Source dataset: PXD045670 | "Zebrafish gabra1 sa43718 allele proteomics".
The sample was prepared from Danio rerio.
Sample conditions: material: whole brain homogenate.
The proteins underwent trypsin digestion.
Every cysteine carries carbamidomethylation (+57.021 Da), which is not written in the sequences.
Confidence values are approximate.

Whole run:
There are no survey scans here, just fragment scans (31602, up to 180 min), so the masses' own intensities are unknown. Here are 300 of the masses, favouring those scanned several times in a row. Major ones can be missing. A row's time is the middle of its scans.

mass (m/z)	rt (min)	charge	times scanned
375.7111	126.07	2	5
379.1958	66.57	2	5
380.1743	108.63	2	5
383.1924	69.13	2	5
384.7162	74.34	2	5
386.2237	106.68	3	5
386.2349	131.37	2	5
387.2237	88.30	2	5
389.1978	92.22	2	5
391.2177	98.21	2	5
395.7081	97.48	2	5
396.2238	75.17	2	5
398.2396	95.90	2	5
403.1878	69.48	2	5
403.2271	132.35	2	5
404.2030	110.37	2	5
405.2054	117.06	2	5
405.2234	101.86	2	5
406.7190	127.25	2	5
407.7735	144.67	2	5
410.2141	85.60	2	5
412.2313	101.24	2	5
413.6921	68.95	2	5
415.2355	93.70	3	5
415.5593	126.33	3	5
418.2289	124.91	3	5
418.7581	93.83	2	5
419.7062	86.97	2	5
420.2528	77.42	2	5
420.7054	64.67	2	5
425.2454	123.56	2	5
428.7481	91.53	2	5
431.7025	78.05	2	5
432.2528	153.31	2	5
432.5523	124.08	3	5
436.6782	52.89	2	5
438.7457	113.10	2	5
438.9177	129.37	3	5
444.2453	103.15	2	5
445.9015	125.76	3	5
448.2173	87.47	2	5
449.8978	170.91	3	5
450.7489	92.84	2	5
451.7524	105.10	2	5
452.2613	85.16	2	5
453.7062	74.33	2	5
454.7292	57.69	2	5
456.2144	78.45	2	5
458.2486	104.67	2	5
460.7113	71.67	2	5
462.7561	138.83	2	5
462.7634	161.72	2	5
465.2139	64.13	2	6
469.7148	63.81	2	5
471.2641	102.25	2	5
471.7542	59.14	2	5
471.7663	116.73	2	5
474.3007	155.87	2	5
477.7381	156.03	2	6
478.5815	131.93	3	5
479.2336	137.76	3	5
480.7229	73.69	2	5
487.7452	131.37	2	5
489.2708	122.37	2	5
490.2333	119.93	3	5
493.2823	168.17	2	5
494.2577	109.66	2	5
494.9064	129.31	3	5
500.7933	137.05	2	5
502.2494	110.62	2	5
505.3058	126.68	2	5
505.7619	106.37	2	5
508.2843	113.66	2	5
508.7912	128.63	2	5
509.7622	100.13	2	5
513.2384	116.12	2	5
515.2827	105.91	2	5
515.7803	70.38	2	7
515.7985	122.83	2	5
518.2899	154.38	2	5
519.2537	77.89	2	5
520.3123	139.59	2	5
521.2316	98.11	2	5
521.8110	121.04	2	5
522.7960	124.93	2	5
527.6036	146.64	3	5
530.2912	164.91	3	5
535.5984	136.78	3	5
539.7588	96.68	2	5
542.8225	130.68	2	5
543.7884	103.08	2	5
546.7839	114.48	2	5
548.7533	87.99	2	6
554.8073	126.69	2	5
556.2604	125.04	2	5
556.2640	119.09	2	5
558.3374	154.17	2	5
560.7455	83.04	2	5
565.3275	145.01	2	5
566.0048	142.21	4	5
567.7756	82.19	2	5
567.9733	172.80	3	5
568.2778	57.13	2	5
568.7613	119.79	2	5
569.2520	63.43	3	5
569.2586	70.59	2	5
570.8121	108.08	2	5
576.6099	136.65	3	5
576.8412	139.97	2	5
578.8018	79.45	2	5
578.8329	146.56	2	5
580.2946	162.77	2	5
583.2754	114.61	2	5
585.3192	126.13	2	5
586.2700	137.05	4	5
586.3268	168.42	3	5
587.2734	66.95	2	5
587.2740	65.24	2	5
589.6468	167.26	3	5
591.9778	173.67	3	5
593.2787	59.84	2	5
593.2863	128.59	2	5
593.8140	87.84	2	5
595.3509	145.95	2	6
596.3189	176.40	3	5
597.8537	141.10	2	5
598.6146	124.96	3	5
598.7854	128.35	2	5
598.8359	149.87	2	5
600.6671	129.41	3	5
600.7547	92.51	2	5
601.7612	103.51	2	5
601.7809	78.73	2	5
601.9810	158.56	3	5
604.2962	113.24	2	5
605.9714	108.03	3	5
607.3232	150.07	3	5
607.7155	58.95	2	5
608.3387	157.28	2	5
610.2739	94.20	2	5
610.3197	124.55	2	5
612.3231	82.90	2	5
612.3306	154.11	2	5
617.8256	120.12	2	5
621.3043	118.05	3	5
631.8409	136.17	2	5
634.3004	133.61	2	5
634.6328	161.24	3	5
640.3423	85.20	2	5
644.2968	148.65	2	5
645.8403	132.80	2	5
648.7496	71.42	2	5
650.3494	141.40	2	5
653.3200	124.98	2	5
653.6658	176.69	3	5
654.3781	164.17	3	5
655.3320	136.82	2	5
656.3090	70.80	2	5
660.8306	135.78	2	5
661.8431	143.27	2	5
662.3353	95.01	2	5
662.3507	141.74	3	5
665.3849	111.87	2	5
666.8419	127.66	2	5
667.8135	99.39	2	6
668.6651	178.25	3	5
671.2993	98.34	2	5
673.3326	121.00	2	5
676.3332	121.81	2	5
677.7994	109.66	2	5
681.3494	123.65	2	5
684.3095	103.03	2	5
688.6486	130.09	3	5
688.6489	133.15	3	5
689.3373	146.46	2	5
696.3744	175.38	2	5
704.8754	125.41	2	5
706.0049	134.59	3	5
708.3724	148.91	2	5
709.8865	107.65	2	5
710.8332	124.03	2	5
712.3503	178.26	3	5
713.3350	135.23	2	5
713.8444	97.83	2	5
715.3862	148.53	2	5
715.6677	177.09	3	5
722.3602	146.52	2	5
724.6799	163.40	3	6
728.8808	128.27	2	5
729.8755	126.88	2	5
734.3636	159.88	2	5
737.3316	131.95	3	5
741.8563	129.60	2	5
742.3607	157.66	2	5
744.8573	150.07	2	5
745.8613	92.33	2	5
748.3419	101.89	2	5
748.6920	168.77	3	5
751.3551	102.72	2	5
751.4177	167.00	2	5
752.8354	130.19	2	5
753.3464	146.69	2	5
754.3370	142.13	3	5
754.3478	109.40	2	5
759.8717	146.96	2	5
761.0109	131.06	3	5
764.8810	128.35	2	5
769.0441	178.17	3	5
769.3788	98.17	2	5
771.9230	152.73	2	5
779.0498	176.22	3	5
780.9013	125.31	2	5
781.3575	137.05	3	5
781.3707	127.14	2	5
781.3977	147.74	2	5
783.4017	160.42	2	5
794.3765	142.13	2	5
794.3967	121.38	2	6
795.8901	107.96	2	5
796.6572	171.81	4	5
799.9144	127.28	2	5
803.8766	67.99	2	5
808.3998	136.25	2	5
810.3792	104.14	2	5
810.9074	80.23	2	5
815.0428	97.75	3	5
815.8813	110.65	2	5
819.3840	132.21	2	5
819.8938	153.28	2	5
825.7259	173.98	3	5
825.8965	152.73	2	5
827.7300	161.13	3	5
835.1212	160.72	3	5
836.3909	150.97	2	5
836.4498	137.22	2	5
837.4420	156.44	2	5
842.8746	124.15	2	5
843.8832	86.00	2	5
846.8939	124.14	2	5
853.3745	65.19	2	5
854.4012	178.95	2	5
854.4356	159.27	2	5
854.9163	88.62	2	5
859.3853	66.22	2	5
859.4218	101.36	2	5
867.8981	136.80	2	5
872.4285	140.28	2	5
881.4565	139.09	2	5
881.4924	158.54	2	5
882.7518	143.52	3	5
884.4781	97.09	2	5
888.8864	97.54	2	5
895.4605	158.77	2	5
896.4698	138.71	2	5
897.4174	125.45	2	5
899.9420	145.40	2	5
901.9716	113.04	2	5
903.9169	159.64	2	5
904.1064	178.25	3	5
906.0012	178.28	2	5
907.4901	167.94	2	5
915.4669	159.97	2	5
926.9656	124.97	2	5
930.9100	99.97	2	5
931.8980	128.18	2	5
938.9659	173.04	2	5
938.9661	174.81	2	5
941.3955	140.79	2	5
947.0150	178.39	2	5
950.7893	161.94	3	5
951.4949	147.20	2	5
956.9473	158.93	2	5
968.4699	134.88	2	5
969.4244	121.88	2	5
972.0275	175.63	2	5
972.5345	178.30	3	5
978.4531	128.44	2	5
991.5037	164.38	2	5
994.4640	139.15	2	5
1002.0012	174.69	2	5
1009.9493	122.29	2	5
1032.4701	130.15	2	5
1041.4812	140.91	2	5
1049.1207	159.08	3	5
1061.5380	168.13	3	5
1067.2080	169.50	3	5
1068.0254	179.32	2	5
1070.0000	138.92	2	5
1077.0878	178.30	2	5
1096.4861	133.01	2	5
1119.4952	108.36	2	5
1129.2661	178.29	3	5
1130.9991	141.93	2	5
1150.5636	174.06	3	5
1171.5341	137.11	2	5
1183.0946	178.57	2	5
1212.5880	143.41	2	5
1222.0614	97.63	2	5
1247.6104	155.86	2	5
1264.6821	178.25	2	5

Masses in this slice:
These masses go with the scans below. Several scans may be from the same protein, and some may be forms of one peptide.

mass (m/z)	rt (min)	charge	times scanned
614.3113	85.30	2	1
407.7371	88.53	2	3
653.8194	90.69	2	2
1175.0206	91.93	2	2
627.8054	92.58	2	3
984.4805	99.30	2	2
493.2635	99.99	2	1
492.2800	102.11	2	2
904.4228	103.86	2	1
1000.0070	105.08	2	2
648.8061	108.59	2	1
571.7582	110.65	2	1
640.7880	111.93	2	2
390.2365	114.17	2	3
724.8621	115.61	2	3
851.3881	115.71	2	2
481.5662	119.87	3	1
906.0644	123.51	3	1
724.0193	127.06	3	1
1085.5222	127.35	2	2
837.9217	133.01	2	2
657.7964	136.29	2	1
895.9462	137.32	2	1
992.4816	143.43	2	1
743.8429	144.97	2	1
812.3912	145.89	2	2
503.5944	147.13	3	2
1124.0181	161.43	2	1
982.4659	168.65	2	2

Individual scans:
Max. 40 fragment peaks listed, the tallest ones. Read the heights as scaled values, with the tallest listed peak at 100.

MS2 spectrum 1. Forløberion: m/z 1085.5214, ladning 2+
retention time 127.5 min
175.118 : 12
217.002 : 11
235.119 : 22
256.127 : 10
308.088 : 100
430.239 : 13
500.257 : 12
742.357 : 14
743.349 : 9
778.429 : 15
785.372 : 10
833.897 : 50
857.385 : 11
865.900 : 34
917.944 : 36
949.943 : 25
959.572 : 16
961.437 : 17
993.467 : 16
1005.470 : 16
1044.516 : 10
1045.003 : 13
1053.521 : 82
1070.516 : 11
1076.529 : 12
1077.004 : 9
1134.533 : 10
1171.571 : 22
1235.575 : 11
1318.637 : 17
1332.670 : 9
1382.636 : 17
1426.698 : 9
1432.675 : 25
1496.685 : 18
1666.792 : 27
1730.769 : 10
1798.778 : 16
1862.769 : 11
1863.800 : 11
Annotated peaks: 1053.521 is prec-CH4SO²⁺; 833.897 is y14-CH4SO²⁺; 917.944 is y16-CH4SO²⁺; 865.900 is y14²⁺; 1666.792 is y14-CH4SO; 949.943 is y16²⁺; 1432.675 is y12-CH4SO; 1171.571 is y10-CH4SO; 1496.685 is y12; 1382.636 is y11; 1318.637 is y11-CH4SO; 993.467 is y17²⁺; 1005.470 is y8; 500.257 is y4-CH4SO; 175.118 is y1; 1076.529 is prec-H2O²⁺; 857.385 is y14-NH3²⁺; 1235.575 is y10; 1070.516 is y9-CH4SO; 1730.769 is y14; 256.127 is internal SPA; 1134.533 is y9; 1077.004 is prec-NH3²⁺
Sequences that fit:
1) AISPAPHNFTEAQLEQNM[Oxidation]R - high, 99%
Protein: Regulator of G-protein signaling 9a isoform X1 (rgs9a, A0AC58IZN6)

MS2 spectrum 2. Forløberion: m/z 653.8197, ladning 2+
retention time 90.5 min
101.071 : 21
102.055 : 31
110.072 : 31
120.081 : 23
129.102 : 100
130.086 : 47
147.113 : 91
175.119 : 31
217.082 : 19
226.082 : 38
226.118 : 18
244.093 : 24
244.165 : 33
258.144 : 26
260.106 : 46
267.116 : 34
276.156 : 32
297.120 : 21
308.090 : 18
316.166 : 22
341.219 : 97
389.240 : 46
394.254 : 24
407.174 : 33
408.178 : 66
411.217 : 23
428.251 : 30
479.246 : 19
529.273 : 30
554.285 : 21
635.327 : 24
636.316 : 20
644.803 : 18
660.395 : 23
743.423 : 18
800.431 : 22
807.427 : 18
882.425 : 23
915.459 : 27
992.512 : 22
Annotated peaks: 129.102 is y1-H2O; 147.113 is y1; 130.086 is y1-NH3; 389.240 is y3; 226.082 is b2-H2O; 276.156 is y2; 102.055 is a1; 258.144 is y2-H2O; 244.093 is b2; 660.395 is y6; 992.512 is y9; 297.120 is b3-H2O; 101.071 is Q immonium; 807.427 is y7
Sequences that fit:
1) ENAGQM[Oxidation]TAVIEK - high, 99%
Protein: Cell cycle and apoptosis regulator protein 2 isoform X1 (ccar2, A0A8N7UVX0)

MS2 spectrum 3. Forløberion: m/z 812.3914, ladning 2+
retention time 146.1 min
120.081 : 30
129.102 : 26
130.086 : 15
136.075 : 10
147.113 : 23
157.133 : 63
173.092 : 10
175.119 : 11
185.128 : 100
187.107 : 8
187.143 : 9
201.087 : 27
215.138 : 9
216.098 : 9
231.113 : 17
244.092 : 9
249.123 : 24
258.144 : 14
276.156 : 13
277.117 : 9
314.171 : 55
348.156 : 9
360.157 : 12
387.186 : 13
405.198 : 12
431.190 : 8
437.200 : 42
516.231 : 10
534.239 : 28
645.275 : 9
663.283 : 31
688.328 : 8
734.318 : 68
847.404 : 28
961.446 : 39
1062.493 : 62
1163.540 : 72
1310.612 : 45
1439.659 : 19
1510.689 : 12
Annotated peaks: 185.128 is b2; 1163.540 is y10; 734.318 is y6; 157.133 is a2; 1062.493 is y9; 314.171 is b3; 1310.612 is y11; 961.446 is y8; 663.283 is y5; 120.081 is F immonium; 847.404 is y7; 534.239 is y4; 201.087 is internal AE; 129.102 is y1-H2O; 249.123 is internal FT; 147.113 is y1; 1439.659 is y12; 231.113 is internal FT-H2O; 130.086 is y1-NH3; 258.144 is y2-H2O; 276.156 is y2; 387.186 is y3-H2O; 1510.689 is y13; 405.198 is y3; 516.231 is y4-H2O; 173.092 is internal AE-CO; 348.156 is internal AEF; 277.117 is internal EF; 645.275 is y5-H2O; 216.098 is internal TN
Sequences that fit:
1) IAEFTTNLAEEEEK - high, 99%
Protein: Myosin-9 isoform X1 (myh9b, A0AC58J082)

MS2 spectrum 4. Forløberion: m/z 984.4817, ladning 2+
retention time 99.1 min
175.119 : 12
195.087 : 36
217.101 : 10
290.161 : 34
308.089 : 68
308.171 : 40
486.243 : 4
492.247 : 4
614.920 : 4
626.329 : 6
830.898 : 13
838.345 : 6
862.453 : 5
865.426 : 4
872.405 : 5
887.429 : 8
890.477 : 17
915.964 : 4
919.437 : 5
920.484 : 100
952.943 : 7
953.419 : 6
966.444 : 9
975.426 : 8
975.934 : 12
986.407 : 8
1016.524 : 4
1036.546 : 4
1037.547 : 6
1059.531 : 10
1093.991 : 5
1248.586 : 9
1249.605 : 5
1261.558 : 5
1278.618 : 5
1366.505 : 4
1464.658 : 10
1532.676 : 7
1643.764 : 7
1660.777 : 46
Annotated peaks: 1660.777 is y15; 308.171 is b3; 195.087 is b2; 290.161 is b3-H2O; 890.477 is y8; 830.898 is y15²⁺; 1464.658 is y13; 1248.586 is y11; 887.429 is y16²⁺; 1643.764 is y15-NH3
Sequences that fit:
1) HGIPVTDENDNRLGESSK - fairly high, 90%
Protein: Sidoreflexin (sfxn1, Q6DC00)

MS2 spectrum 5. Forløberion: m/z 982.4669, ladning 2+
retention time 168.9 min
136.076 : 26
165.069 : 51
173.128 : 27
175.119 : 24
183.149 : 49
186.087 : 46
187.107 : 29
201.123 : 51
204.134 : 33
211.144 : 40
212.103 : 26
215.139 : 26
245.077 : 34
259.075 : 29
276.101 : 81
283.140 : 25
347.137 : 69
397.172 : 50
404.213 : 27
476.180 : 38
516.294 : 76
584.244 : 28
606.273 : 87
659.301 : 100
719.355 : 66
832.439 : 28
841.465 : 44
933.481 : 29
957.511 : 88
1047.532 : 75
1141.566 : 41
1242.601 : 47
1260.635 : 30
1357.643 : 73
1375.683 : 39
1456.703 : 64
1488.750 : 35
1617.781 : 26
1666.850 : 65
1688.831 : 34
Annotated peaks: 606.273 is y6; 276.101 is b2; 1047.532 is y10; 347.137 is b3; 719.355 is y7; 201.123 is internal LS; 476.180 is b4; 1488.750 is y14; 1688.831 is y16; 204.134 is y2; 1260.635 is y12; 259.075 is b2-NH3; 187.107 is y2-NH3; 933.481 is y9; 832.439 is y8; 404.213 is y4; 173.128 is internal LS-CO; 212.103 is b2-CH4SO; 1617.781 is y15; 215.139 is internal TL; 283.140 is b3-CH4SO
Sequences that fit:
1) M[Oxidation]QAELDNVNTLLSDAEGK - high, 99%
Protein: Myosin-9 isoform X1 (myh9b, A0AC58J082)

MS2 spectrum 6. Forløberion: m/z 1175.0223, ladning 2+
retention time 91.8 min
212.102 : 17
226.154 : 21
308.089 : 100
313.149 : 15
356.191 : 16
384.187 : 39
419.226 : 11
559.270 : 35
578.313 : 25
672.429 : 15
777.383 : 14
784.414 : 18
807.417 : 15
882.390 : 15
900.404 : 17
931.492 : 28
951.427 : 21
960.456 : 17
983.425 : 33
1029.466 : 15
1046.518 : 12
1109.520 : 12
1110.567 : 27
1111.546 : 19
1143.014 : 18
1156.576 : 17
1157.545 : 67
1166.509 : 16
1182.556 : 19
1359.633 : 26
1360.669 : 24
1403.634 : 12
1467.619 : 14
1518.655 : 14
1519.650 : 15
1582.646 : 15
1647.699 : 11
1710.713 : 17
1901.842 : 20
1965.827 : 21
Annotated peaks: 384.187 is b4; 983.425 is y21²⁺; 578.313 is y6; 1965.827 is y21; 951.427 is y21-CH4SO²⁺; 1901.842 is y21-CH4SO; 1143.014 is prec-CH4SO²⁺; 1710.713 is y18; 356.191 is a4; 1166.509 is prec-NH3²⁺; 1582.646 is y16; 313.149 is internal PNT; 1519.650 is y16-CH4SO+i; 807.417 is y8; 1467.619 is y15-H2O; 1518.655 is y16-CH4SO
Sequences that fit:
1) APNTPASGAN[Ammonia-loss]GDGSM[Oxidation]SQTQSGSTVK - very low, 30%
2) something else - medium, 70%
Protein: Protease 1 (P15636, Achromobacter lyticus), a common contaminant, if the peptide is right

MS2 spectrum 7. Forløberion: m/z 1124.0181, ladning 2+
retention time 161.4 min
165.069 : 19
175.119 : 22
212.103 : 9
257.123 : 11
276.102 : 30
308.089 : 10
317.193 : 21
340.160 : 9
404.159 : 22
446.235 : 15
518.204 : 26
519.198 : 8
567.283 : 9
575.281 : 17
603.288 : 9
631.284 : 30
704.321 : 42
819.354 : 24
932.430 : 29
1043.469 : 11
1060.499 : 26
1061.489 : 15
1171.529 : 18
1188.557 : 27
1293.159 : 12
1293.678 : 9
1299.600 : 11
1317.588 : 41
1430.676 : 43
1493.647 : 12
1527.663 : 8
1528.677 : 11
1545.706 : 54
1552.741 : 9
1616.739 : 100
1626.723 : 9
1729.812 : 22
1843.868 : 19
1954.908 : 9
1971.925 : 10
Annotated peaks: 1616.739 is y14; 1545.706 is y13; 1430.676 is y12; 704.321 is y6; 1317.588 is y11; 276.102 is b2; 631.284 is b5; 932.430 is y8; 1188.557 is y10; 518.204 is b4; 1060.499 is y9; 819.354 is y7; 404.159 is b3; 1729.812 is y15; 175.119 is y1; 317.193 is y3; 1843.868 is y16; 1171.529 is y10-NH3; 575.281 is y5; 446.235 is y4; 1043.469 is y9-NH3; 1528.677 is y13-NH3; 257.123 is internal QQ; 1971.925 is y17; 603.288 is a5; 340.160 is b3-CH4SO; 1954.908 is y17-NH3; 212.103 is b2-CH4SO
Sequences that fit:
1) M[Oxidation]QQNIADLEQQLDEEEAAR - high, 99%
Protein: Myosin-9 isoform X1 (myh9b, A0AC58J082)

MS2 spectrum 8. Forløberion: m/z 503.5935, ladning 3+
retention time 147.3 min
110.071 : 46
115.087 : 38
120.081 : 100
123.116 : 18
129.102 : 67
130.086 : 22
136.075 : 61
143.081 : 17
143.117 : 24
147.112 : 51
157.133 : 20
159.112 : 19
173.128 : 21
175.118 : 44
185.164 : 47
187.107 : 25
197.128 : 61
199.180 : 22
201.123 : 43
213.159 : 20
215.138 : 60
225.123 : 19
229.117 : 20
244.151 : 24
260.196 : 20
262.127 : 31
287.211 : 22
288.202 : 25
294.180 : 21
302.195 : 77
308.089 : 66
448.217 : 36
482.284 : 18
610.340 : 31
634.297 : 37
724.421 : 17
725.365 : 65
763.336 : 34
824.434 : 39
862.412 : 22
Annotated peaks: 725.365 is y6; 215.138 is a2; 110.071 is H immonium; 175.118 is y1; 824.434 is y7; 610.340 is y5; 288.202 is y2; 225.123 is b2-H2O; 482.284 is y4
Sequences that fit:
1) ELDDVLVDQGHLR - high, 99%
Protein: a variant or close relative of Myosin-9 isoform X1 (myh9b, A0AC58J082)

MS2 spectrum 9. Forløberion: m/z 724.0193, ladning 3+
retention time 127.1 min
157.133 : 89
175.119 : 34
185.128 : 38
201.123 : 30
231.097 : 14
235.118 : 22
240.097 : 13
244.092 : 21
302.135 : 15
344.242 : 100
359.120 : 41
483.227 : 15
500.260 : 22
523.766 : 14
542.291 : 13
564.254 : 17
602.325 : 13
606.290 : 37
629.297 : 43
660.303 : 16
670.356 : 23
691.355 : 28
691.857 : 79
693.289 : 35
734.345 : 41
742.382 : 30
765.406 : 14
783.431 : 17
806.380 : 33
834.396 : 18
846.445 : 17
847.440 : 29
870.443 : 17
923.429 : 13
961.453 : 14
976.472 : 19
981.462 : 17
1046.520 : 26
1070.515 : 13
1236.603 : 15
Annotated peaks: 157.133 is a2; 629.297 is y5-CH4SO; 185.128 is b2; 693.289 is y5; 175.119 is y1; 806.380 is y6; 742.382 is y6-CH4SO; 500.260 is y4-CH4SO; 564.254 is y4; 870.443 is y7-CH4SO; 302.135 is internal TEA; 1236.603 is b12; 1070.515 is y9-CH4SO
Sequences that fit:
1) AISPAPHNFTEAQLEQNM[Oxidation]R - fairly high, 90%
Protein: Regulator of G-protein signaling 9a isoform X1 (rgs9a, A0AC58IZN6)

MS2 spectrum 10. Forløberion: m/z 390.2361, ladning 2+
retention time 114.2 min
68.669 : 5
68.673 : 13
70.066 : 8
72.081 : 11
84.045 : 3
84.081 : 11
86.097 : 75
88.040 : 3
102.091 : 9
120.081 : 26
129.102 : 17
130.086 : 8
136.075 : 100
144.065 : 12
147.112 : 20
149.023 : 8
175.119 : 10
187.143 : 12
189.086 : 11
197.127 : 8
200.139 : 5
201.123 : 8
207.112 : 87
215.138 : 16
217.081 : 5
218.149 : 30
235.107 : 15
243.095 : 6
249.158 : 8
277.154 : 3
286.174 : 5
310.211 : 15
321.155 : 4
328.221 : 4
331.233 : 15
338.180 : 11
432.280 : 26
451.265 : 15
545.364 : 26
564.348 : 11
Annotated peaks: 136.075 is Y immonium; 207.112 is a2; 86.097 is L/I immonium; 218.149 is y2; 432.280 is y4; 545.364 is y5; 147.112 is y1; 129.102 is y1-H2O; 215.138 is internal IT; 310.211 is internal ITL-H2O; 235.107 is b2; 331.233 is y3; 187.143 is internal IT-CO; 84.081 is K-NH3 immonium; 130.086 is y1-NH3; 249.158 is internal YI-CO; 197.127 is internal IT-H2O; 201.123 is y2-NH3; 286.174 is internal TLA; 200.139 is y2-H2O; 328.221 is internal ITL; 277.154 is internal YI
Sequences that fit:
1) AYITLAK - high, 99%
Protein: Acbd7 protein (acbd7, Q4V8S5)

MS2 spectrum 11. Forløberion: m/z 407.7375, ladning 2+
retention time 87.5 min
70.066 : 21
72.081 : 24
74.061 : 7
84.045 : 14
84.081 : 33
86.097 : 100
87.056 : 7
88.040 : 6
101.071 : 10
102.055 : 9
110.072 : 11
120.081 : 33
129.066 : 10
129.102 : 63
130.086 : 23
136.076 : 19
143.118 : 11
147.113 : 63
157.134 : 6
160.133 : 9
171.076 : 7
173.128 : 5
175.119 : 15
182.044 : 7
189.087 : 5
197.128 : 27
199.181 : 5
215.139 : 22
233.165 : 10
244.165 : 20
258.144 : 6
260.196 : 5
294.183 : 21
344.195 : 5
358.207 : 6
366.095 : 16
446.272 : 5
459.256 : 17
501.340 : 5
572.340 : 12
Annotated peaks: 86.097 is L/I immonium; 129.102 is y1-H2O; 147.113 is y1; 84.081 is K-NH3 immonium; 197.128 is b2-H2O; 130.086 is y1-NH3; 215.139 is b2; 70.066 is P immonium; 244.165 is y2; 84.045 is E-H2O immonium; 102.055 is E immonium; 74.061 is a1; 87.056 is N immonium; 358.207 is y3
Sequences that fit:
1) TLEINPK - low, 45%
2) EILTNPK - very low, 15%
3) something else - low, 40%
Protein: Endoplasmin (hsp90b1, Q7T3L3), if the peptide is right

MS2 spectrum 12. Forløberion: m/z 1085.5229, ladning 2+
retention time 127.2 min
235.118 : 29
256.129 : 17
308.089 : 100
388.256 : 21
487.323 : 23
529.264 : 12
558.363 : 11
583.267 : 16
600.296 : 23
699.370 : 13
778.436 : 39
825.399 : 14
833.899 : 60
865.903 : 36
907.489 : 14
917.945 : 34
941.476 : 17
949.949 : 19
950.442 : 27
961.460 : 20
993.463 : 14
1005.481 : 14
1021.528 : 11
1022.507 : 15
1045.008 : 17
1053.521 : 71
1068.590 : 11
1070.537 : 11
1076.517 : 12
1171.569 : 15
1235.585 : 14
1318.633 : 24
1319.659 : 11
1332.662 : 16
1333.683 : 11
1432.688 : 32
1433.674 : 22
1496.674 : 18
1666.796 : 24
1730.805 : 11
Same precursor as scan 1 and at about the same time. Recurring here: that scan's y8, y10, y12, y14, y14²⁺, y16²⁺ and y17²⁺.
Annotated peaks: 1053.521 is prec-CH4SO²⁺; 833.899 is y14-CH4SO²⁺; 865.903 is y14²⁺; 917.945 is y16-CH4SO²⁺; 1432.688 is y12-CH4SO; 950.442 is y16²⁺+i; 1666.796 is y14-CH4SO; 961.460 is y17-CH4SO²⁺; 949.949 is y16²⁺; 1496.674 is y12; 1171.569 is y10-CH4SO; 1005.481 is y8; 1235.585 is y10; 993.463 is y17²⁺; 1076.517 is prec-H2O²⁺; 1730.805 is y14
Sequences that fit:
1) AISPAPHNFTEAQLEQNM[Oxidation]R - fairly high, 90%
Protein: Regulator of G-protein signaling 9a isoform X1 (rgs9a, A0AC58IZN6)

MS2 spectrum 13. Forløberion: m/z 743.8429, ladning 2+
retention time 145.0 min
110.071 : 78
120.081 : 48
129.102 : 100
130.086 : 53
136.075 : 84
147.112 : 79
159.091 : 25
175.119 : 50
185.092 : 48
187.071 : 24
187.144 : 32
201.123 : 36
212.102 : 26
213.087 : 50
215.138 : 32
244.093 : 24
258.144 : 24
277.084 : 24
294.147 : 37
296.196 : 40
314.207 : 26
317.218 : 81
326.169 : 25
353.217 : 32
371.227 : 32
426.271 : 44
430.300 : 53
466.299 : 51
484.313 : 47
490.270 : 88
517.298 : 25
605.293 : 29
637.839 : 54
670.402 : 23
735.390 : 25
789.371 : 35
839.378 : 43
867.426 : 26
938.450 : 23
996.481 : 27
Annotated peaks: 129.102 is y1-H2O; 490.270 is y4; 136.075 is Y immonium; 147.112 is y1; 130.086 is y1-NH3; 213.087 is b2-H2O; 426.271 is y4-CH4SO; 294.147 is y2; 605.293 is y5; 867.426 is y7; 326.169 is b3-H2O
Sequences that fit:
1) ETIM[Oxidation]EYVDPVM[Oxidation]K - high, 99%
Protein: Rod outer segment membrane protein 1a isoform X1 (rom1a, A0AC58JI60)

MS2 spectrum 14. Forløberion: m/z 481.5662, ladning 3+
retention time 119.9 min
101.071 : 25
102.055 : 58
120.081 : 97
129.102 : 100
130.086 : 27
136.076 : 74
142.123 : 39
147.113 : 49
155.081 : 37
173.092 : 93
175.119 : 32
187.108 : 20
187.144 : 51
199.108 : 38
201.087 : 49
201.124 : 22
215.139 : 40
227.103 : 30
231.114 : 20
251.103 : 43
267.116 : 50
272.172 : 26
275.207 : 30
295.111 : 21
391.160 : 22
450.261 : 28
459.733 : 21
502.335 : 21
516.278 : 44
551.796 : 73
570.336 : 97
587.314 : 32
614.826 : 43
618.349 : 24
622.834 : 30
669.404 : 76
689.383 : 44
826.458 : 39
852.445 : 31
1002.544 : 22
Annotated peaks: 129.102 is y1-H2O; 120.081 is F immonium; 173.092 is a2; 136.076 is Y immonium; 102.055 is E immonium; 201.087 is b2; 147.113 is y1; 689.383 is y6; 852.445 is y7; 275.207 is y2; 130.086 is y1-NH3; 101.071 is Q immonium; 618.349 is y5; 391.160 is internal FDQ
Sequences that fit:
1) AEFDQYAEDVKK - high, 99%
Protein: Acbd7 protein (acbd7, Q4V8S5)

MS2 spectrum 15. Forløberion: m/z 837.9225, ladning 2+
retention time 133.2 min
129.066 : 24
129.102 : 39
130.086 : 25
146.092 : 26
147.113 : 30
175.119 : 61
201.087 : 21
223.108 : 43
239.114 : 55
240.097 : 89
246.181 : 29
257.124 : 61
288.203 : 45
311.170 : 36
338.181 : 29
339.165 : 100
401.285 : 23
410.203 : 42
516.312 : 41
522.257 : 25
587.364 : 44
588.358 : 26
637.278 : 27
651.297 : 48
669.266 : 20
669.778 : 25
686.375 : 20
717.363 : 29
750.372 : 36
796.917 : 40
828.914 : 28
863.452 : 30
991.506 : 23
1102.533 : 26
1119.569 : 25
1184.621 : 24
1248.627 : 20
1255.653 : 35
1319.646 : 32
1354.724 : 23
Annotated peaks: 339.165 is b3-NH3; 240.097 is b2-NH3; 257.124 is b2; 239.114 is b2-H2O; 651.297 is y5; 410.203 is b4-NH3; 129.102 is y1-H2O; 750.372 is y6; 1255.653 is y11-CH4SO; 1319.646 is y11; 147.113 is y1; 863.452 is y7; 246.181 is y2; 338.181 is b3-H2O; 828.914 is prec-H2O²⁺; 1102.533 is y9-NH3; 522.257 is y4; 130.086 is y1-NH3; 1119.569 is y9; 1184.621 is y10-CH4SO; 991.506 is y8; 1354.724 is y12-CH4SO; 201.087 is internal AE; 1248.627 is y10; 686.375 is y6-CH4SO
Sequences that fit:
1) QQVAEQQLVEM[Oxidation]EVK - high, 99%
Protein: Myosin-9 isoform X1 (myh9b, A0AC58J082)

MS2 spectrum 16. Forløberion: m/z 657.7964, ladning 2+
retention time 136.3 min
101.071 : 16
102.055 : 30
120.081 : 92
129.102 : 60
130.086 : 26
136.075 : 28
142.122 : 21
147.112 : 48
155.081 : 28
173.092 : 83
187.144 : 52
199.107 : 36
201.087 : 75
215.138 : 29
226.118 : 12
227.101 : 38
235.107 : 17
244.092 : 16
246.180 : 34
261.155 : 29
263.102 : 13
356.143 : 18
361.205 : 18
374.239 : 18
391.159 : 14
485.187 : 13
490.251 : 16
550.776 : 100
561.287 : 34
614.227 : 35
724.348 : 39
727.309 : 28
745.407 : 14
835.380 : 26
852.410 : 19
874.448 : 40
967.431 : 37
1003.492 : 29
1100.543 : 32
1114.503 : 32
Relative to scan 14, the neutral mass is about 128.10 Da lighter. The peaks in common include that scan's b2 and y1. Shifted by that mass: scan 14's y5 to 490.251 (y4 here), y6 to 561.287 (y5 here), y7 to 724.348 (y6 here).
Annotated peaks: 120.081 is F immonium; 173.092 is a2; 201.087 is b2; 129.102 is y1-H2O; 147.112 is y1; 724.348 is y6; 967.431 is y8; 246.180 is y2; 561.287 is y5; 1114.503 is y9; 102.055 is E immonium; 136.075 is Y immonium; 130.086 is y1-NH3; 835.380 is y7-NH3; 852.410 is y7; 361.205 is y3; 235.107 is internal YA; 490.251 is y4; 101.071 is Q immonium; 244.092 is internal DQ; 391.159 is internal FDQ; 263.102 is internal FD
Sequences that fit:
1) AEFDQYAEDVK - high, 99%
Protein: Acbd7 protein (acbd7, Q4V8S5)
Looks chimeric with: LTPEEEEILNK (2+), giving 215.138 is b2; 261.155 is y2; 374.239 is y3; 745.407 is y6; 874.448 is y7; 1003.492 is y8; 1100.543 is y9

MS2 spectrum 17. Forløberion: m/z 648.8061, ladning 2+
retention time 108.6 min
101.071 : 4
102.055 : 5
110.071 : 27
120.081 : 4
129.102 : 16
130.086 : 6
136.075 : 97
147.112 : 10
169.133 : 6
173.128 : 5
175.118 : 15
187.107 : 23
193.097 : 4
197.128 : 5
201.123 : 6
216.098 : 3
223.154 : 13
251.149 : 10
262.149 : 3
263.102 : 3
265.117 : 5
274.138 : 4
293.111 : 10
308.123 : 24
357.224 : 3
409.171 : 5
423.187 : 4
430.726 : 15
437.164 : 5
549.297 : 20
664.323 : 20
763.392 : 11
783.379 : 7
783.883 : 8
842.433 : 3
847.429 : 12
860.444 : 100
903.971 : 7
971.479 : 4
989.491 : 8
Annotated peaks: 860.444 is y8; 136.075 is Y immonium; 308.123 is b3; 187.107 is internal VS; 664.323 is y6; 549.297 is y5; 430.726 is y8²⁺; 175.118 is y1; 763.392 is y7; 293.111 is internal YE; 989.491 is y9; 169.133 is internal PV-CO; 201.123 is internal TV; 102.055 is E immonium; 409.171 is a4; 437.164 is b4; 265.117 is internal YE-CO; 197.128 is internal PV; 173.128 is internal TV-CO; 971.479 is y9-H2O; 842.433 is y8-H2O; 262.149 is y2
Sequences that fit:
1) SGYEPVDSTVSR - high, 99%
Protein: Regulator of complement activation group 2 gene 1 isoform X1 (rca2.1, A0A8M2B906)

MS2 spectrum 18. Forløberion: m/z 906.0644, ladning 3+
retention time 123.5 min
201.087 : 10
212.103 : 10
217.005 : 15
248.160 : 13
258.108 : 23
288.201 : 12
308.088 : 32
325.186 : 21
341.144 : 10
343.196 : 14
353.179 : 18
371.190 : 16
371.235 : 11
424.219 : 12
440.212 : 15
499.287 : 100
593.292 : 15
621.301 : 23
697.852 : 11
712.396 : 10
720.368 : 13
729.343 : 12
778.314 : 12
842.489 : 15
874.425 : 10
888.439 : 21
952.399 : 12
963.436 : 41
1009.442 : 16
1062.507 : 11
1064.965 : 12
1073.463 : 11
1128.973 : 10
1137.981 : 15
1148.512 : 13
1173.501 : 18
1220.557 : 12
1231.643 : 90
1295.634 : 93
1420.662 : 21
Annotated peaks: 963.436 is y10; 258.108 is b3; 353.179 is b4-H2O; 1173.501 is y24²⁺; 371.190 is b4; 1137.981 is y23²⁺; 343.196 is a4; 248.160 is y2; 1148.512 is y13; 778.314 is y8; 952.399 is y20²⁺; 424.219 is b5-H2O; 1073.463 is y22²⁺; 201.087 is b2; 1128.973 is y23-H2O²⁺
Sequences that fit:
1) EAGLAEELEDSHTDAGAGGKDGDAGDTK - fairly high, 90%
Protein: Transcription initiation factor TFIID subunit 5 (taf5, Q32PW4)

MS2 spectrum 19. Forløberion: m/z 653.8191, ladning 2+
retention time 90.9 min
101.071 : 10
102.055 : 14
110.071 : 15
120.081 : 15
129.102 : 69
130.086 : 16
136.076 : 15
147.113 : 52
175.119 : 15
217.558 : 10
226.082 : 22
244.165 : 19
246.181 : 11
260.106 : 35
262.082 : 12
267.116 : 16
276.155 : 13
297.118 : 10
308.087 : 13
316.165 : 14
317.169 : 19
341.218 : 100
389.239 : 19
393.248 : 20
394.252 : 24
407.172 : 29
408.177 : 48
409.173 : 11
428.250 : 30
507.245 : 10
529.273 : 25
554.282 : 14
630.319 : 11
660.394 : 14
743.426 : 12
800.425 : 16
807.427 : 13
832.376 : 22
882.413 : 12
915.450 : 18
The same precursor as scan 2 and at about the same time. The peaks in common include scan 2's y1, y2, y3, y6 and y7.
Annotated peaks: 129.102 is y1-H2O; 147.113 is y1; 226.082 is b2-H2O; 389.239 is y3; 130.086 is y1-NH3; 660.394 is y6; 102.055 is a1; 807.427 is y7; 276.155 is y2; 743.426 is y7-CH4SO; 101.071 is Q immonium; 297.118 is b3-H2O
Sequences that fit:
1) ENAGQM[Oxidation]TAVIEK - fairly high, 90%
Protein: Cell cycle and apoptosis regulator protein 2 isoform X1 (ccar2, A0A8N7UVX0)

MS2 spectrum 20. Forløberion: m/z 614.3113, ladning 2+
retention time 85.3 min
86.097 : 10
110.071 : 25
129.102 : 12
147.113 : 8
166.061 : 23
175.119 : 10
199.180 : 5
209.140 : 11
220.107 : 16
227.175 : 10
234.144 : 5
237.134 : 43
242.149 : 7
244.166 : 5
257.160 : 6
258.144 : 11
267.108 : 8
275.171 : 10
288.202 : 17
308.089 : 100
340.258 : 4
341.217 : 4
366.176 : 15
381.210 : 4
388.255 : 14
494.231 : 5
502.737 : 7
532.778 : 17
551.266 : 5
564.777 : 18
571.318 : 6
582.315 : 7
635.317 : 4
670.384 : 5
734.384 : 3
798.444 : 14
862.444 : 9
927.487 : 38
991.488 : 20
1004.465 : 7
Annotated peaks: 237.134 is b2; 927.487 is y8-CH4SO; 110.071 is H immonium; 991.488 is y8; 564.777 is y9²⁺; 532.778 is y9-CH4SO²⁺; 288.202 is y2; 366.176 is b3; 798.444 is y7-CH4SO; 209.140 is a2; 86.097 is L/I immonium; 175.119 is y1; 862.444 is y7; 571.318 is y5-CH4SO; 670.384 is y6-CH4SO; 494.231 is b4; 635.317 is y5; 734.384 is y6
Sequences that fit:
1) VHEQVM[Oxidation]AEIR - high, 99%
Protein: Myosin-9 isoform X1 (myh9b, A0AC58J082)

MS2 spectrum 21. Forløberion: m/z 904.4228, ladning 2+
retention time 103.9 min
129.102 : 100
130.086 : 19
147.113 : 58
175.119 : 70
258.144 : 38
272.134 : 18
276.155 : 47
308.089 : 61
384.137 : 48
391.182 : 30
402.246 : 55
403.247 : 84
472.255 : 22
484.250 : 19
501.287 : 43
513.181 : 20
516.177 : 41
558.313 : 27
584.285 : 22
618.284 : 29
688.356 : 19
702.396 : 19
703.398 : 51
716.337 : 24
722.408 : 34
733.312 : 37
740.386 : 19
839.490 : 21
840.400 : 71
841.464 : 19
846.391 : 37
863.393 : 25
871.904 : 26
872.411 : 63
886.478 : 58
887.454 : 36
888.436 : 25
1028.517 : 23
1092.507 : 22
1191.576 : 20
Annotated peaks: 129.102 is y1-H2O; 147.113 is y1; 733.312 is y6; 846.391 is y7; 618.284 is y5; 863.393 is b7; 716.337 is b6; 1092.507 is y9; 1191.576 is y10; 130.086 is y1-NH3; 688.356 is a6
Sequences that fit:
1) KTEEEVM[Oxidation]VLDDQNNK - high, 99%
Protein: Myosin-9 isoform X1 (myh9b, A0AC58J082)

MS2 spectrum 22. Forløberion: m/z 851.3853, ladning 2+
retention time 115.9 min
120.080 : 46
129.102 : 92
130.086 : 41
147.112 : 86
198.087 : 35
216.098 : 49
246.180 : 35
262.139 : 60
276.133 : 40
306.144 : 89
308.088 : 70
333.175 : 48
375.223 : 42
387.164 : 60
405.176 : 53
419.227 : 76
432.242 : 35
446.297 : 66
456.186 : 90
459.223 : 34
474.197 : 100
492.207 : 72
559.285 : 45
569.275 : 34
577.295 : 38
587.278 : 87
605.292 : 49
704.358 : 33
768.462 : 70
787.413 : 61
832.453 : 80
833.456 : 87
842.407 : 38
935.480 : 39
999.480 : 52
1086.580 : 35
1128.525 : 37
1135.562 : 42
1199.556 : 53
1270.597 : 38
Annotated peaks: 129.102 is y1-H2O; 147.112 is y1; 262.139 is y2; 1199.556 is y11; 999.480 is y9; 1135.562 is y11-CH4SO; 375.223 is y3; 130.086 is y1-NH3; 935.480 is y9-CH4SO; 1270.597 is y12; 1128.525 is y10
Sequences that fit:
1) ESSQAAEGTM[Oxidation]GYVIDK - fairly high, 90%
Protein: Collagen, type XV, alpha 1b isoform X1 (col15a1b, A0A8M3APP4)

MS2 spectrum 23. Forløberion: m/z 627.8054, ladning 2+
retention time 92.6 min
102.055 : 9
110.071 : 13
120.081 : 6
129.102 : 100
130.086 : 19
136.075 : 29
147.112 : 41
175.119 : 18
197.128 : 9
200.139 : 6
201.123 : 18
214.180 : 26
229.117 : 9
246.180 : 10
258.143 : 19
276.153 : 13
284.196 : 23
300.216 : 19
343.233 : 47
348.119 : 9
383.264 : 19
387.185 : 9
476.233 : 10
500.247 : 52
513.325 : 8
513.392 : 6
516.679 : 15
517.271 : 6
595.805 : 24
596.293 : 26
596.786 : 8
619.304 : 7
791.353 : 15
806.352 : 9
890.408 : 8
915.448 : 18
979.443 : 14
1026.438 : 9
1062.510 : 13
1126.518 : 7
Annotated peaks: 129.102 is y1-H2O; 147.112 is y1; 595.805 is prec-CH4SO²⁺; 130.086 is y1-NH3; 258.143 is y2-H2O; 915.448 is b8-CH4SO; 979.443 is b8; 1062.510 is y9-CH4SO; 276.153 is y2; 476.233 is y4; 102.055 is E immonium; 387.185 is y3-H2O; 1126.518 is y9; 619.304 is prec-NH3²⁺; 120.081 is F immonium
Sequences that fit:
1) KFDQM[Oxidation]LAEEK - fairly high, 90%
Protein: Myosin-9 isoform X1 (myh9b, A0AC58J082)

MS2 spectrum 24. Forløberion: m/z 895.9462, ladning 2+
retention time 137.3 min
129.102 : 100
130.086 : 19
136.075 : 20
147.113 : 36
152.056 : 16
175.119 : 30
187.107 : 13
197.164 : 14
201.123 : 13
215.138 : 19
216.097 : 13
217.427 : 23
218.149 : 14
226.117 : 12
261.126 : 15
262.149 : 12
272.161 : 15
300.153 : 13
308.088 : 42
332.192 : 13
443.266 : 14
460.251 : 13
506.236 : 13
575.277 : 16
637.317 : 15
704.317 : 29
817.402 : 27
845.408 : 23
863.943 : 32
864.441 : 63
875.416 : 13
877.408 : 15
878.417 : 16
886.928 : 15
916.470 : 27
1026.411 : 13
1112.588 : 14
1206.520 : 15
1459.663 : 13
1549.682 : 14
Annotated peaks: 129.102 is y1-H2O; 864.441 is prec-CH4SO²⁺+i; 147.113 is y1; 863.943 is prec-CH4SO²⁺; 704.317 is y6; 817.402 is y7; 916.470 is y8; 130.086 is y1-NH3; 575.277 is y5; 218.149 is y2; 1112.588 is y10-CH4SO; 460.251 is y4; 875.416 is b7; 201.123 is y2-NH3; 332.192 is y3
Sequences that fit:
1) KIEEDLM[Oxidation]VIEDQNAK - high, 99%
Protein: a variant or close relative of Myosin-9 isoform X1 (myh9b, A0AC58J082)

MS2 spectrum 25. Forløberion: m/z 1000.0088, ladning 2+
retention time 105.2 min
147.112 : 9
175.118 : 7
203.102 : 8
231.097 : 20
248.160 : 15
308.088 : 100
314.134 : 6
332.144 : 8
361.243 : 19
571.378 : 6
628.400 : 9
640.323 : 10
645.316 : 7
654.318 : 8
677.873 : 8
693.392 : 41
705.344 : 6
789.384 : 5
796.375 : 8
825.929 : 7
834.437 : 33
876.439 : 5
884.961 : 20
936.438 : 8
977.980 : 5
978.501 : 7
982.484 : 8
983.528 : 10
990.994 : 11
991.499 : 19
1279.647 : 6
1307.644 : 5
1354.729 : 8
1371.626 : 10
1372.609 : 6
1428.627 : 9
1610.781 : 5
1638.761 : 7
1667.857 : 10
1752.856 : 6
Annotated peaks: 361.243 is y3; 991.499 is prec-NH3²⁺; 248.160 is y2; 990.994 is prec-H2O²⁺; 147.112 is y1; 936.438 is y8; 1638.761 is b14; 876.439 is b15²⁺
Sequences that fit:
1) VVHRSNIEQNQM[Oxidation]DALTK - fairly high, 85%
2) something else - very low, 15%
Protein: Sterile alpha motif domain-containing protein 9 isoform X1 (sb:cb1081, A0AC58G248)

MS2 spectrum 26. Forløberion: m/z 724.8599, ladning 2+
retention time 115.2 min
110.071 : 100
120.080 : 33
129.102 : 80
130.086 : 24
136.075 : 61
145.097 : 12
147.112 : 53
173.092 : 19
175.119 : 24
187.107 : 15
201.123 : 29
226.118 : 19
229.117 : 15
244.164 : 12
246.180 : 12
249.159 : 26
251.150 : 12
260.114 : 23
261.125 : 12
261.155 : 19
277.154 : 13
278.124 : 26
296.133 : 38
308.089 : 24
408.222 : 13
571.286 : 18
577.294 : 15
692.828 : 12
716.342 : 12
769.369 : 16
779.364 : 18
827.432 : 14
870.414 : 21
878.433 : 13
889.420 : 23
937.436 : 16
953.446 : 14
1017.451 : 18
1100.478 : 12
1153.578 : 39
Annotated peaks: 110.071 is H immonium; 129.102 is y1-H2O; 136.075 is Y immonium; 147.112 is y1; 1153.578 is y10; 296.133 is b3; 120.080 is F immonium; 201.123 is internal TV; 278.124 is b3-H2O; 130.086 is y1-NH3; 261.155 is y2; 571.286 is y4; 779.364 is b8; 577.294 is y10²⁺; 229.117 is internal VE; 878.433 is b9; 408.222 is y3; 716.342 is prec-NH3²⁺
Sequences that fit:
1) ASHPGVETVYFNK - high, 99%
Protein: Sidoreflexin (sfxn1, Q6DC00)

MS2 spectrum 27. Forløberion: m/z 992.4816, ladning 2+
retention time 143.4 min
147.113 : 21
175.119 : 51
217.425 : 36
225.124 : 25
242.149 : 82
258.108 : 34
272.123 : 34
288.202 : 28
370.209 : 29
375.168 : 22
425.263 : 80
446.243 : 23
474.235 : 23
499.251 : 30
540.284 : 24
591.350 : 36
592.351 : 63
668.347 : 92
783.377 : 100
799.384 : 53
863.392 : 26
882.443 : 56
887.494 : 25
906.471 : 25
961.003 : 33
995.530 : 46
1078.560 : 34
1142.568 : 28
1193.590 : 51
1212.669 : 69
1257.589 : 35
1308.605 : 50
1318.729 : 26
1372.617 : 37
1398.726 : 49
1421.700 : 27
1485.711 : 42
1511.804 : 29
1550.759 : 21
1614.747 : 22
Annotated peaks: 783.377 is y6; 668.347 is y5; 242.149 is b2; 425.263 is y3; 882.443 is y7; 175.119 is y1; 1193.590 is y10-CH4SO; 995.530 is y8; 1485.711 is y12; 1372.617 is y11; 1257.589 is y10; 258.108 is internal QE; 1078.560 is y9-CH4SO; 499.251 is b4; 370.209 is b3; 1142.568 is y9; 288.202 is y2; 1421.700 is y12-CH4SO; 863.392 is y14-NH3²⁺; 225.124 is b2-NH3; 540.284 is y4; 1614.747 is y13
Sequences that fit:
1) LQQELDDM[Oxidation]LVDQDHLR - fairly high, 90%
Protein: Myosin-9 isoform X1 (myh9b, A0AC58J082)

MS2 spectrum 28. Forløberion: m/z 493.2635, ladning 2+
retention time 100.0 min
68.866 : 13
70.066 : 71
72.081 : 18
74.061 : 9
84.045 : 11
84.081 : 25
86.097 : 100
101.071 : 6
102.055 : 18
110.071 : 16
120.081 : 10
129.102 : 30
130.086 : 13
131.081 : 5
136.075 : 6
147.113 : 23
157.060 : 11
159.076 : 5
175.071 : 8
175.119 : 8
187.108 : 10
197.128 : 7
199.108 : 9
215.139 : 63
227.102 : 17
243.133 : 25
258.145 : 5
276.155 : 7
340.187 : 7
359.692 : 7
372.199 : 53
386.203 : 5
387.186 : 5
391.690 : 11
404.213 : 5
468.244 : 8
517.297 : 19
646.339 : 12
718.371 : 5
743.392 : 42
Annotated peaks: 86.097 is L/I immonium; 70.066 is P immonium; 215.139 is a2; 372.199 is y6²⁺; 743.392 is y6; 129.102 is y1-H2O; 84.081 is K-NH3 immonium; 243.133 is b2; 147.113 is y1; 517.297 is y4; 102.055 is E immonium; 227.102 is internal EP; 130.086 is y1-NH3; 646.339 is y5; 84.045 is E-H2O immonium; 199.108 is internal EP-CO; 468.244 is internal PELQ; 340.187 is b3; 276.155 is y2; 101.071 is Q immonium; 386.203 is y3-H2O; 258.145 is y2-H2O; 404.213 is y3; 387.186 is y3-NH3
Sequences that fit:
1) LEPELQEK - high, 99%
Protein: Sidoreflexin (sfxn1, Q6DC00)

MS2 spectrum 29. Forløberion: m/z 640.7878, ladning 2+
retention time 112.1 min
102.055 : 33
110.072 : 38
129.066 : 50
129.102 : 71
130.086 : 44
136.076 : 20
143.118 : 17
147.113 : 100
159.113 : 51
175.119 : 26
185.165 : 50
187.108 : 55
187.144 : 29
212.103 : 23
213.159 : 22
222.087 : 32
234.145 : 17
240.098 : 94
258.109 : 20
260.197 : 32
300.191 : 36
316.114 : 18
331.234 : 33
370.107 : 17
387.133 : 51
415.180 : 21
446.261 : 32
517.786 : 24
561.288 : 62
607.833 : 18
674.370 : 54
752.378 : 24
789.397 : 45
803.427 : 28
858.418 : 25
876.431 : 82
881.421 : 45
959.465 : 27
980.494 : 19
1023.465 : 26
Annotated peaks: 147.113 is y1; 240.098 is b2-H2O; 876.431 is y8; 129.102 is y1-H2O; 561.288 is y5; 674.370 is y6; 387.133 is b3-H2O; 789.397 is y7; 130.086 is y1-NH3; 102.055 is a1; 331.234 is y3; 446.261 is y4; 260.197 is y2; 959.465 is y9-CH4SO; 1023.465 is y9; 858.418 is y8-H2O; 415.180 is internal IDDA; 258.109 is b2
Sequences that fit:
1) EQM[Oxidation]SDIDDAIK - high, 99%
Protein: SUB1 regulator of transcription b isoform X1 (sub1b, A0AC58JID0)

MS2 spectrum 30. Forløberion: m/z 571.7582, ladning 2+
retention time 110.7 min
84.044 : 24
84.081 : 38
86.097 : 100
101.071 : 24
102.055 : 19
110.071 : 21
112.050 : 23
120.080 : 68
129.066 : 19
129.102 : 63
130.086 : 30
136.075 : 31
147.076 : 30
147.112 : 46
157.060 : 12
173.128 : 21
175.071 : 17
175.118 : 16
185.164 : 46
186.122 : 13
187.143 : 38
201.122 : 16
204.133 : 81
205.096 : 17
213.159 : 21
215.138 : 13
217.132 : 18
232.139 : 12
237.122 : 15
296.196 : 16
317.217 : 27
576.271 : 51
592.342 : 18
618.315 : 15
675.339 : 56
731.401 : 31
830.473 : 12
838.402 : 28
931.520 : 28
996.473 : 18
Annotated peaks: 86.097 is L/I immonium; 204.133 is y2; 120.080 is F immonium; 129.102 is y1-H2O; 147.112 is y1; 84.081 is K-NH3 immonium; 130.086 is y1-NH3; 147.076 is a2; 317.217 is y3; 84.044 is Q-NH3 immonium; 101.071 is Q immonium; 592.342 is y5; 175.071 is b2; 186.122 is y2-H2O; 157.060 is b2-H2O
Sequences that fit:
1) SSDNM[Oxidation]FQIGK - fairly high, 90%
Protein: SUB1 regulator of transcription b isoform X1 (sub1b, A0AC58JID0)
Looks chimeric with: FGTYVNTEGR (2+), giving 175.118 is y1; 205.096 is b2; 232.139 is y2; 576.271 is y5; 675.339 is y6; 838.402 is y7; 996.473 is y9

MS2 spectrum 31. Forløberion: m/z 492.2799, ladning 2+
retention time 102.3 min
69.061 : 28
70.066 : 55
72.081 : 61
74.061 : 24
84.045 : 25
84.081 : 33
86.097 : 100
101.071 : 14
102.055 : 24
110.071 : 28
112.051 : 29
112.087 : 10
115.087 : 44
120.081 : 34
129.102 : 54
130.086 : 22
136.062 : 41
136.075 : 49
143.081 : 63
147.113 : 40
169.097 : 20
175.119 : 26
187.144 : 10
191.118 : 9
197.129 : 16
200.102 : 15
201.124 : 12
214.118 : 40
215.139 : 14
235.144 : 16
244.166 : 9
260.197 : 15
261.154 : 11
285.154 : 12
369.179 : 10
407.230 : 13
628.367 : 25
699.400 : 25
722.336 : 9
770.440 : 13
Annotated peaks: 86.097 is L/I immonium; 143.081 is b2; 72.081 is V immonium; 70.066 is P immonium; 129.102 is y1-H2O; 115.087 is a2; 147.113 is y1; 214.118 is b3; 84.081 is K-NH3 immonium; 699.400 is y7; 628.367 is y6; 130.086 is y1-NH3; 197.129 is internal PV; 200.102 is internal AAG; 260.197 is y2; 770.440 is y8; 285.154 is b4; 369.179 is internal GPVD
Sequences that fit:
1) AAAAAGPVDIK - high, 99%
Protein: Regulator of G-protein signaling 9a isoform X1 (rgs9a, A0AC58IZN6)

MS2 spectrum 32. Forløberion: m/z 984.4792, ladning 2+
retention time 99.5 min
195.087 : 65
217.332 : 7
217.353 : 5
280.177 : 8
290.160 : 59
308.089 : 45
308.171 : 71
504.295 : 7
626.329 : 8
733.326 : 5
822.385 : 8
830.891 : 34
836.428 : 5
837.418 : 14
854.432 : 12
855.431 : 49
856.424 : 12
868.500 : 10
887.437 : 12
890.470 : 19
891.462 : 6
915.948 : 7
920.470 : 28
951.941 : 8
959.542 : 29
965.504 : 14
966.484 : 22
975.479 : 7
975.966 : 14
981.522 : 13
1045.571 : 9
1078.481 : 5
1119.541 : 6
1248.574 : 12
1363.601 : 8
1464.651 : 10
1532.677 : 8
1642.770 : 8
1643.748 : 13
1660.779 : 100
The same precursor as scan 4 and at about the same time. Shared peaks include that scan's b2, b3, y8, y11, y13, y15, y15²⁺ and y16²⁺.
Annotated peaks: 1660.779 is y15; 308.171 is b3; 195.087 is b2; 290.160 is b3-H2O; 830.891 is y15²⁺; 890.470 is y8; 975.966 is prec-NH3²⁺; 1643.748 is y15-NH3; 1248.574 is y11; 887.437 is y16²⁺; 1464.651 is y13; 822.385 is y15-NH3²⁺; 280.177 is a3; 1363.601 is y12; 1642.770 is y15-H2O; 504.295 is b5; 915.948 is y17²⁺; 975.479 is prec-H2O²⁺; 1119.541 is y10; 1078.481 is b10
Sequences that fit:
1) HGIPVTDENDNRLGESSK - fairly high, 90%
Protein: Sidoreflexin (sfxn1, Q6DC00)

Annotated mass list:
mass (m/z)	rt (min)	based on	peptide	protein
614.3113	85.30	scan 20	VHEQVM[Oxidation]AEIR	myh9b
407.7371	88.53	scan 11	TLEINPK (only a guess)	hsp90b1, if the peptide is right
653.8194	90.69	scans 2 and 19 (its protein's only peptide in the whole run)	ENAGQM[Oxidation]TAVIEK	ccar2 (rests on one peptide)
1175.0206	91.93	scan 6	APNTPASGAN[Ammonia-loss]GDGSM[Oxidation]SQTQSGSTVK (only a guess)	Protease 1 (P15636) of Achromobacter lyticus, a contaminant, if the peptide is right
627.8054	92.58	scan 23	KFDQM[Oxidation]LAEEK	myh9b
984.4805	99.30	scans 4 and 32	HGIPVTDENDNRLGESSK	sfxn1
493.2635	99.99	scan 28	LEPELQEK	sfxn1
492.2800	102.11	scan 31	AAAAAGPVDIK	rgs9a
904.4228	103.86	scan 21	KTEEEVM[Oxidation]VLDDQNNK	myh9b
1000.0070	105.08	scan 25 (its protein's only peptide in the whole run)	VVHRSNIEQNQM[Oxidation]DALTK	Sterile alpha motif domain-containing protein 9 isoform X1 (A0AC58G248) (rests on one peptide)
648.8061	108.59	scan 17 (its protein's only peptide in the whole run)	SGYEPVDSTVSR	rca2.1 (rests on one peptide)
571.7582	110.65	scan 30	SSDNM[Oxidation]FQIGK	sub1b
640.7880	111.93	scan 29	EQM[Oxidation]SDIDDAIK	sub1b
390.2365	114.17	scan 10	AYITLAK	acbd7
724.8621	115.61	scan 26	ASHPGVETVYFNK	sfxn1
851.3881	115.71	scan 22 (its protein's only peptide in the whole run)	ESSQAAEGTM[Oxidation]GYVIDK	col15a1b (rests on one peptide)
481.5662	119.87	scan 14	AEFDQYAEDVKK	acbd7
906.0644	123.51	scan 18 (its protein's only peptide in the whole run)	EAGLAEELEDSHTDAGAGGKDGDAGDTK	taf5 (rests on one peptide)
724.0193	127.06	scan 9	AISPAPHNFTEAQLEQNM[Oxidation]R	rgs9a
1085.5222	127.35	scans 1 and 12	AISPAPHNFTEAQLEQNM[Oxidation]R	rgs9a
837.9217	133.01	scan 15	QQVAEQQLVEM[Oxidation]EVK	myh9b
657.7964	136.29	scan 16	AEFDQYAEDVK	acbd7
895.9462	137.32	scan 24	KIEEDLM[Oxidation]VIEDQNAK	a variant or close relative of myh9b
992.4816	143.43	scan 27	LQQELDDM[Oxidation]LVDQDHLR	myh9b
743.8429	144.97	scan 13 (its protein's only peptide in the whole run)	ETIM[Oxidation]EYVDPVM[Oxidation]K	rom1a (rests on one peptide)
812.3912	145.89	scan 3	IAEFTTNLAEEEEK	myh9b
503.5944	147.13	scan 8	ELDDVLVDQGHLR	a variant or close relative of myh9b
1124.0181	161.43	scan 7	M[Oxidation]QQNIADLEQQLDEEEAAR	myh9b
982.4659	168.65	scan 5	M[Oxidation]QAELDNVNTLLSDAEGK	myh9b

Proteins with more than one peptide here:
- Scans 1, 9, 12 and 31: 2 peptides of Regulator of G-protein signaling 9a isoform X1 (rgs9a, A0AC58IZN6). These scans cover residues 420-438 and 460-470 of its 480 residues.
- Scans 3, 5, 7, 8, 15, 20, 21, 23, 24 and 27: 10 peptides of Myosin-9 isoform X1 (myh9b, A0AC58J082) or of its close relatives.
- Scans 4, 26, 28 and 32: 3 peptides of Sidoreflexin (sfxn1, Q6DC00). These scans cover residues 203-220, 298-305 and 308-320 of its 322 residues.
- Scans 10, 14 and 16: 3 peptides of Acbd7 protein (acbd7, Q4V8S5). These scans cover residues 5-16 and 74-80 of its 88 residues.
- Scans 29 and 30: 2 peptides of SUB1 regulator of transcription b isoform X1 (sub1b, A0AC58JID0). These scans cover residues 87-96 and 143-153 of its 155 residues.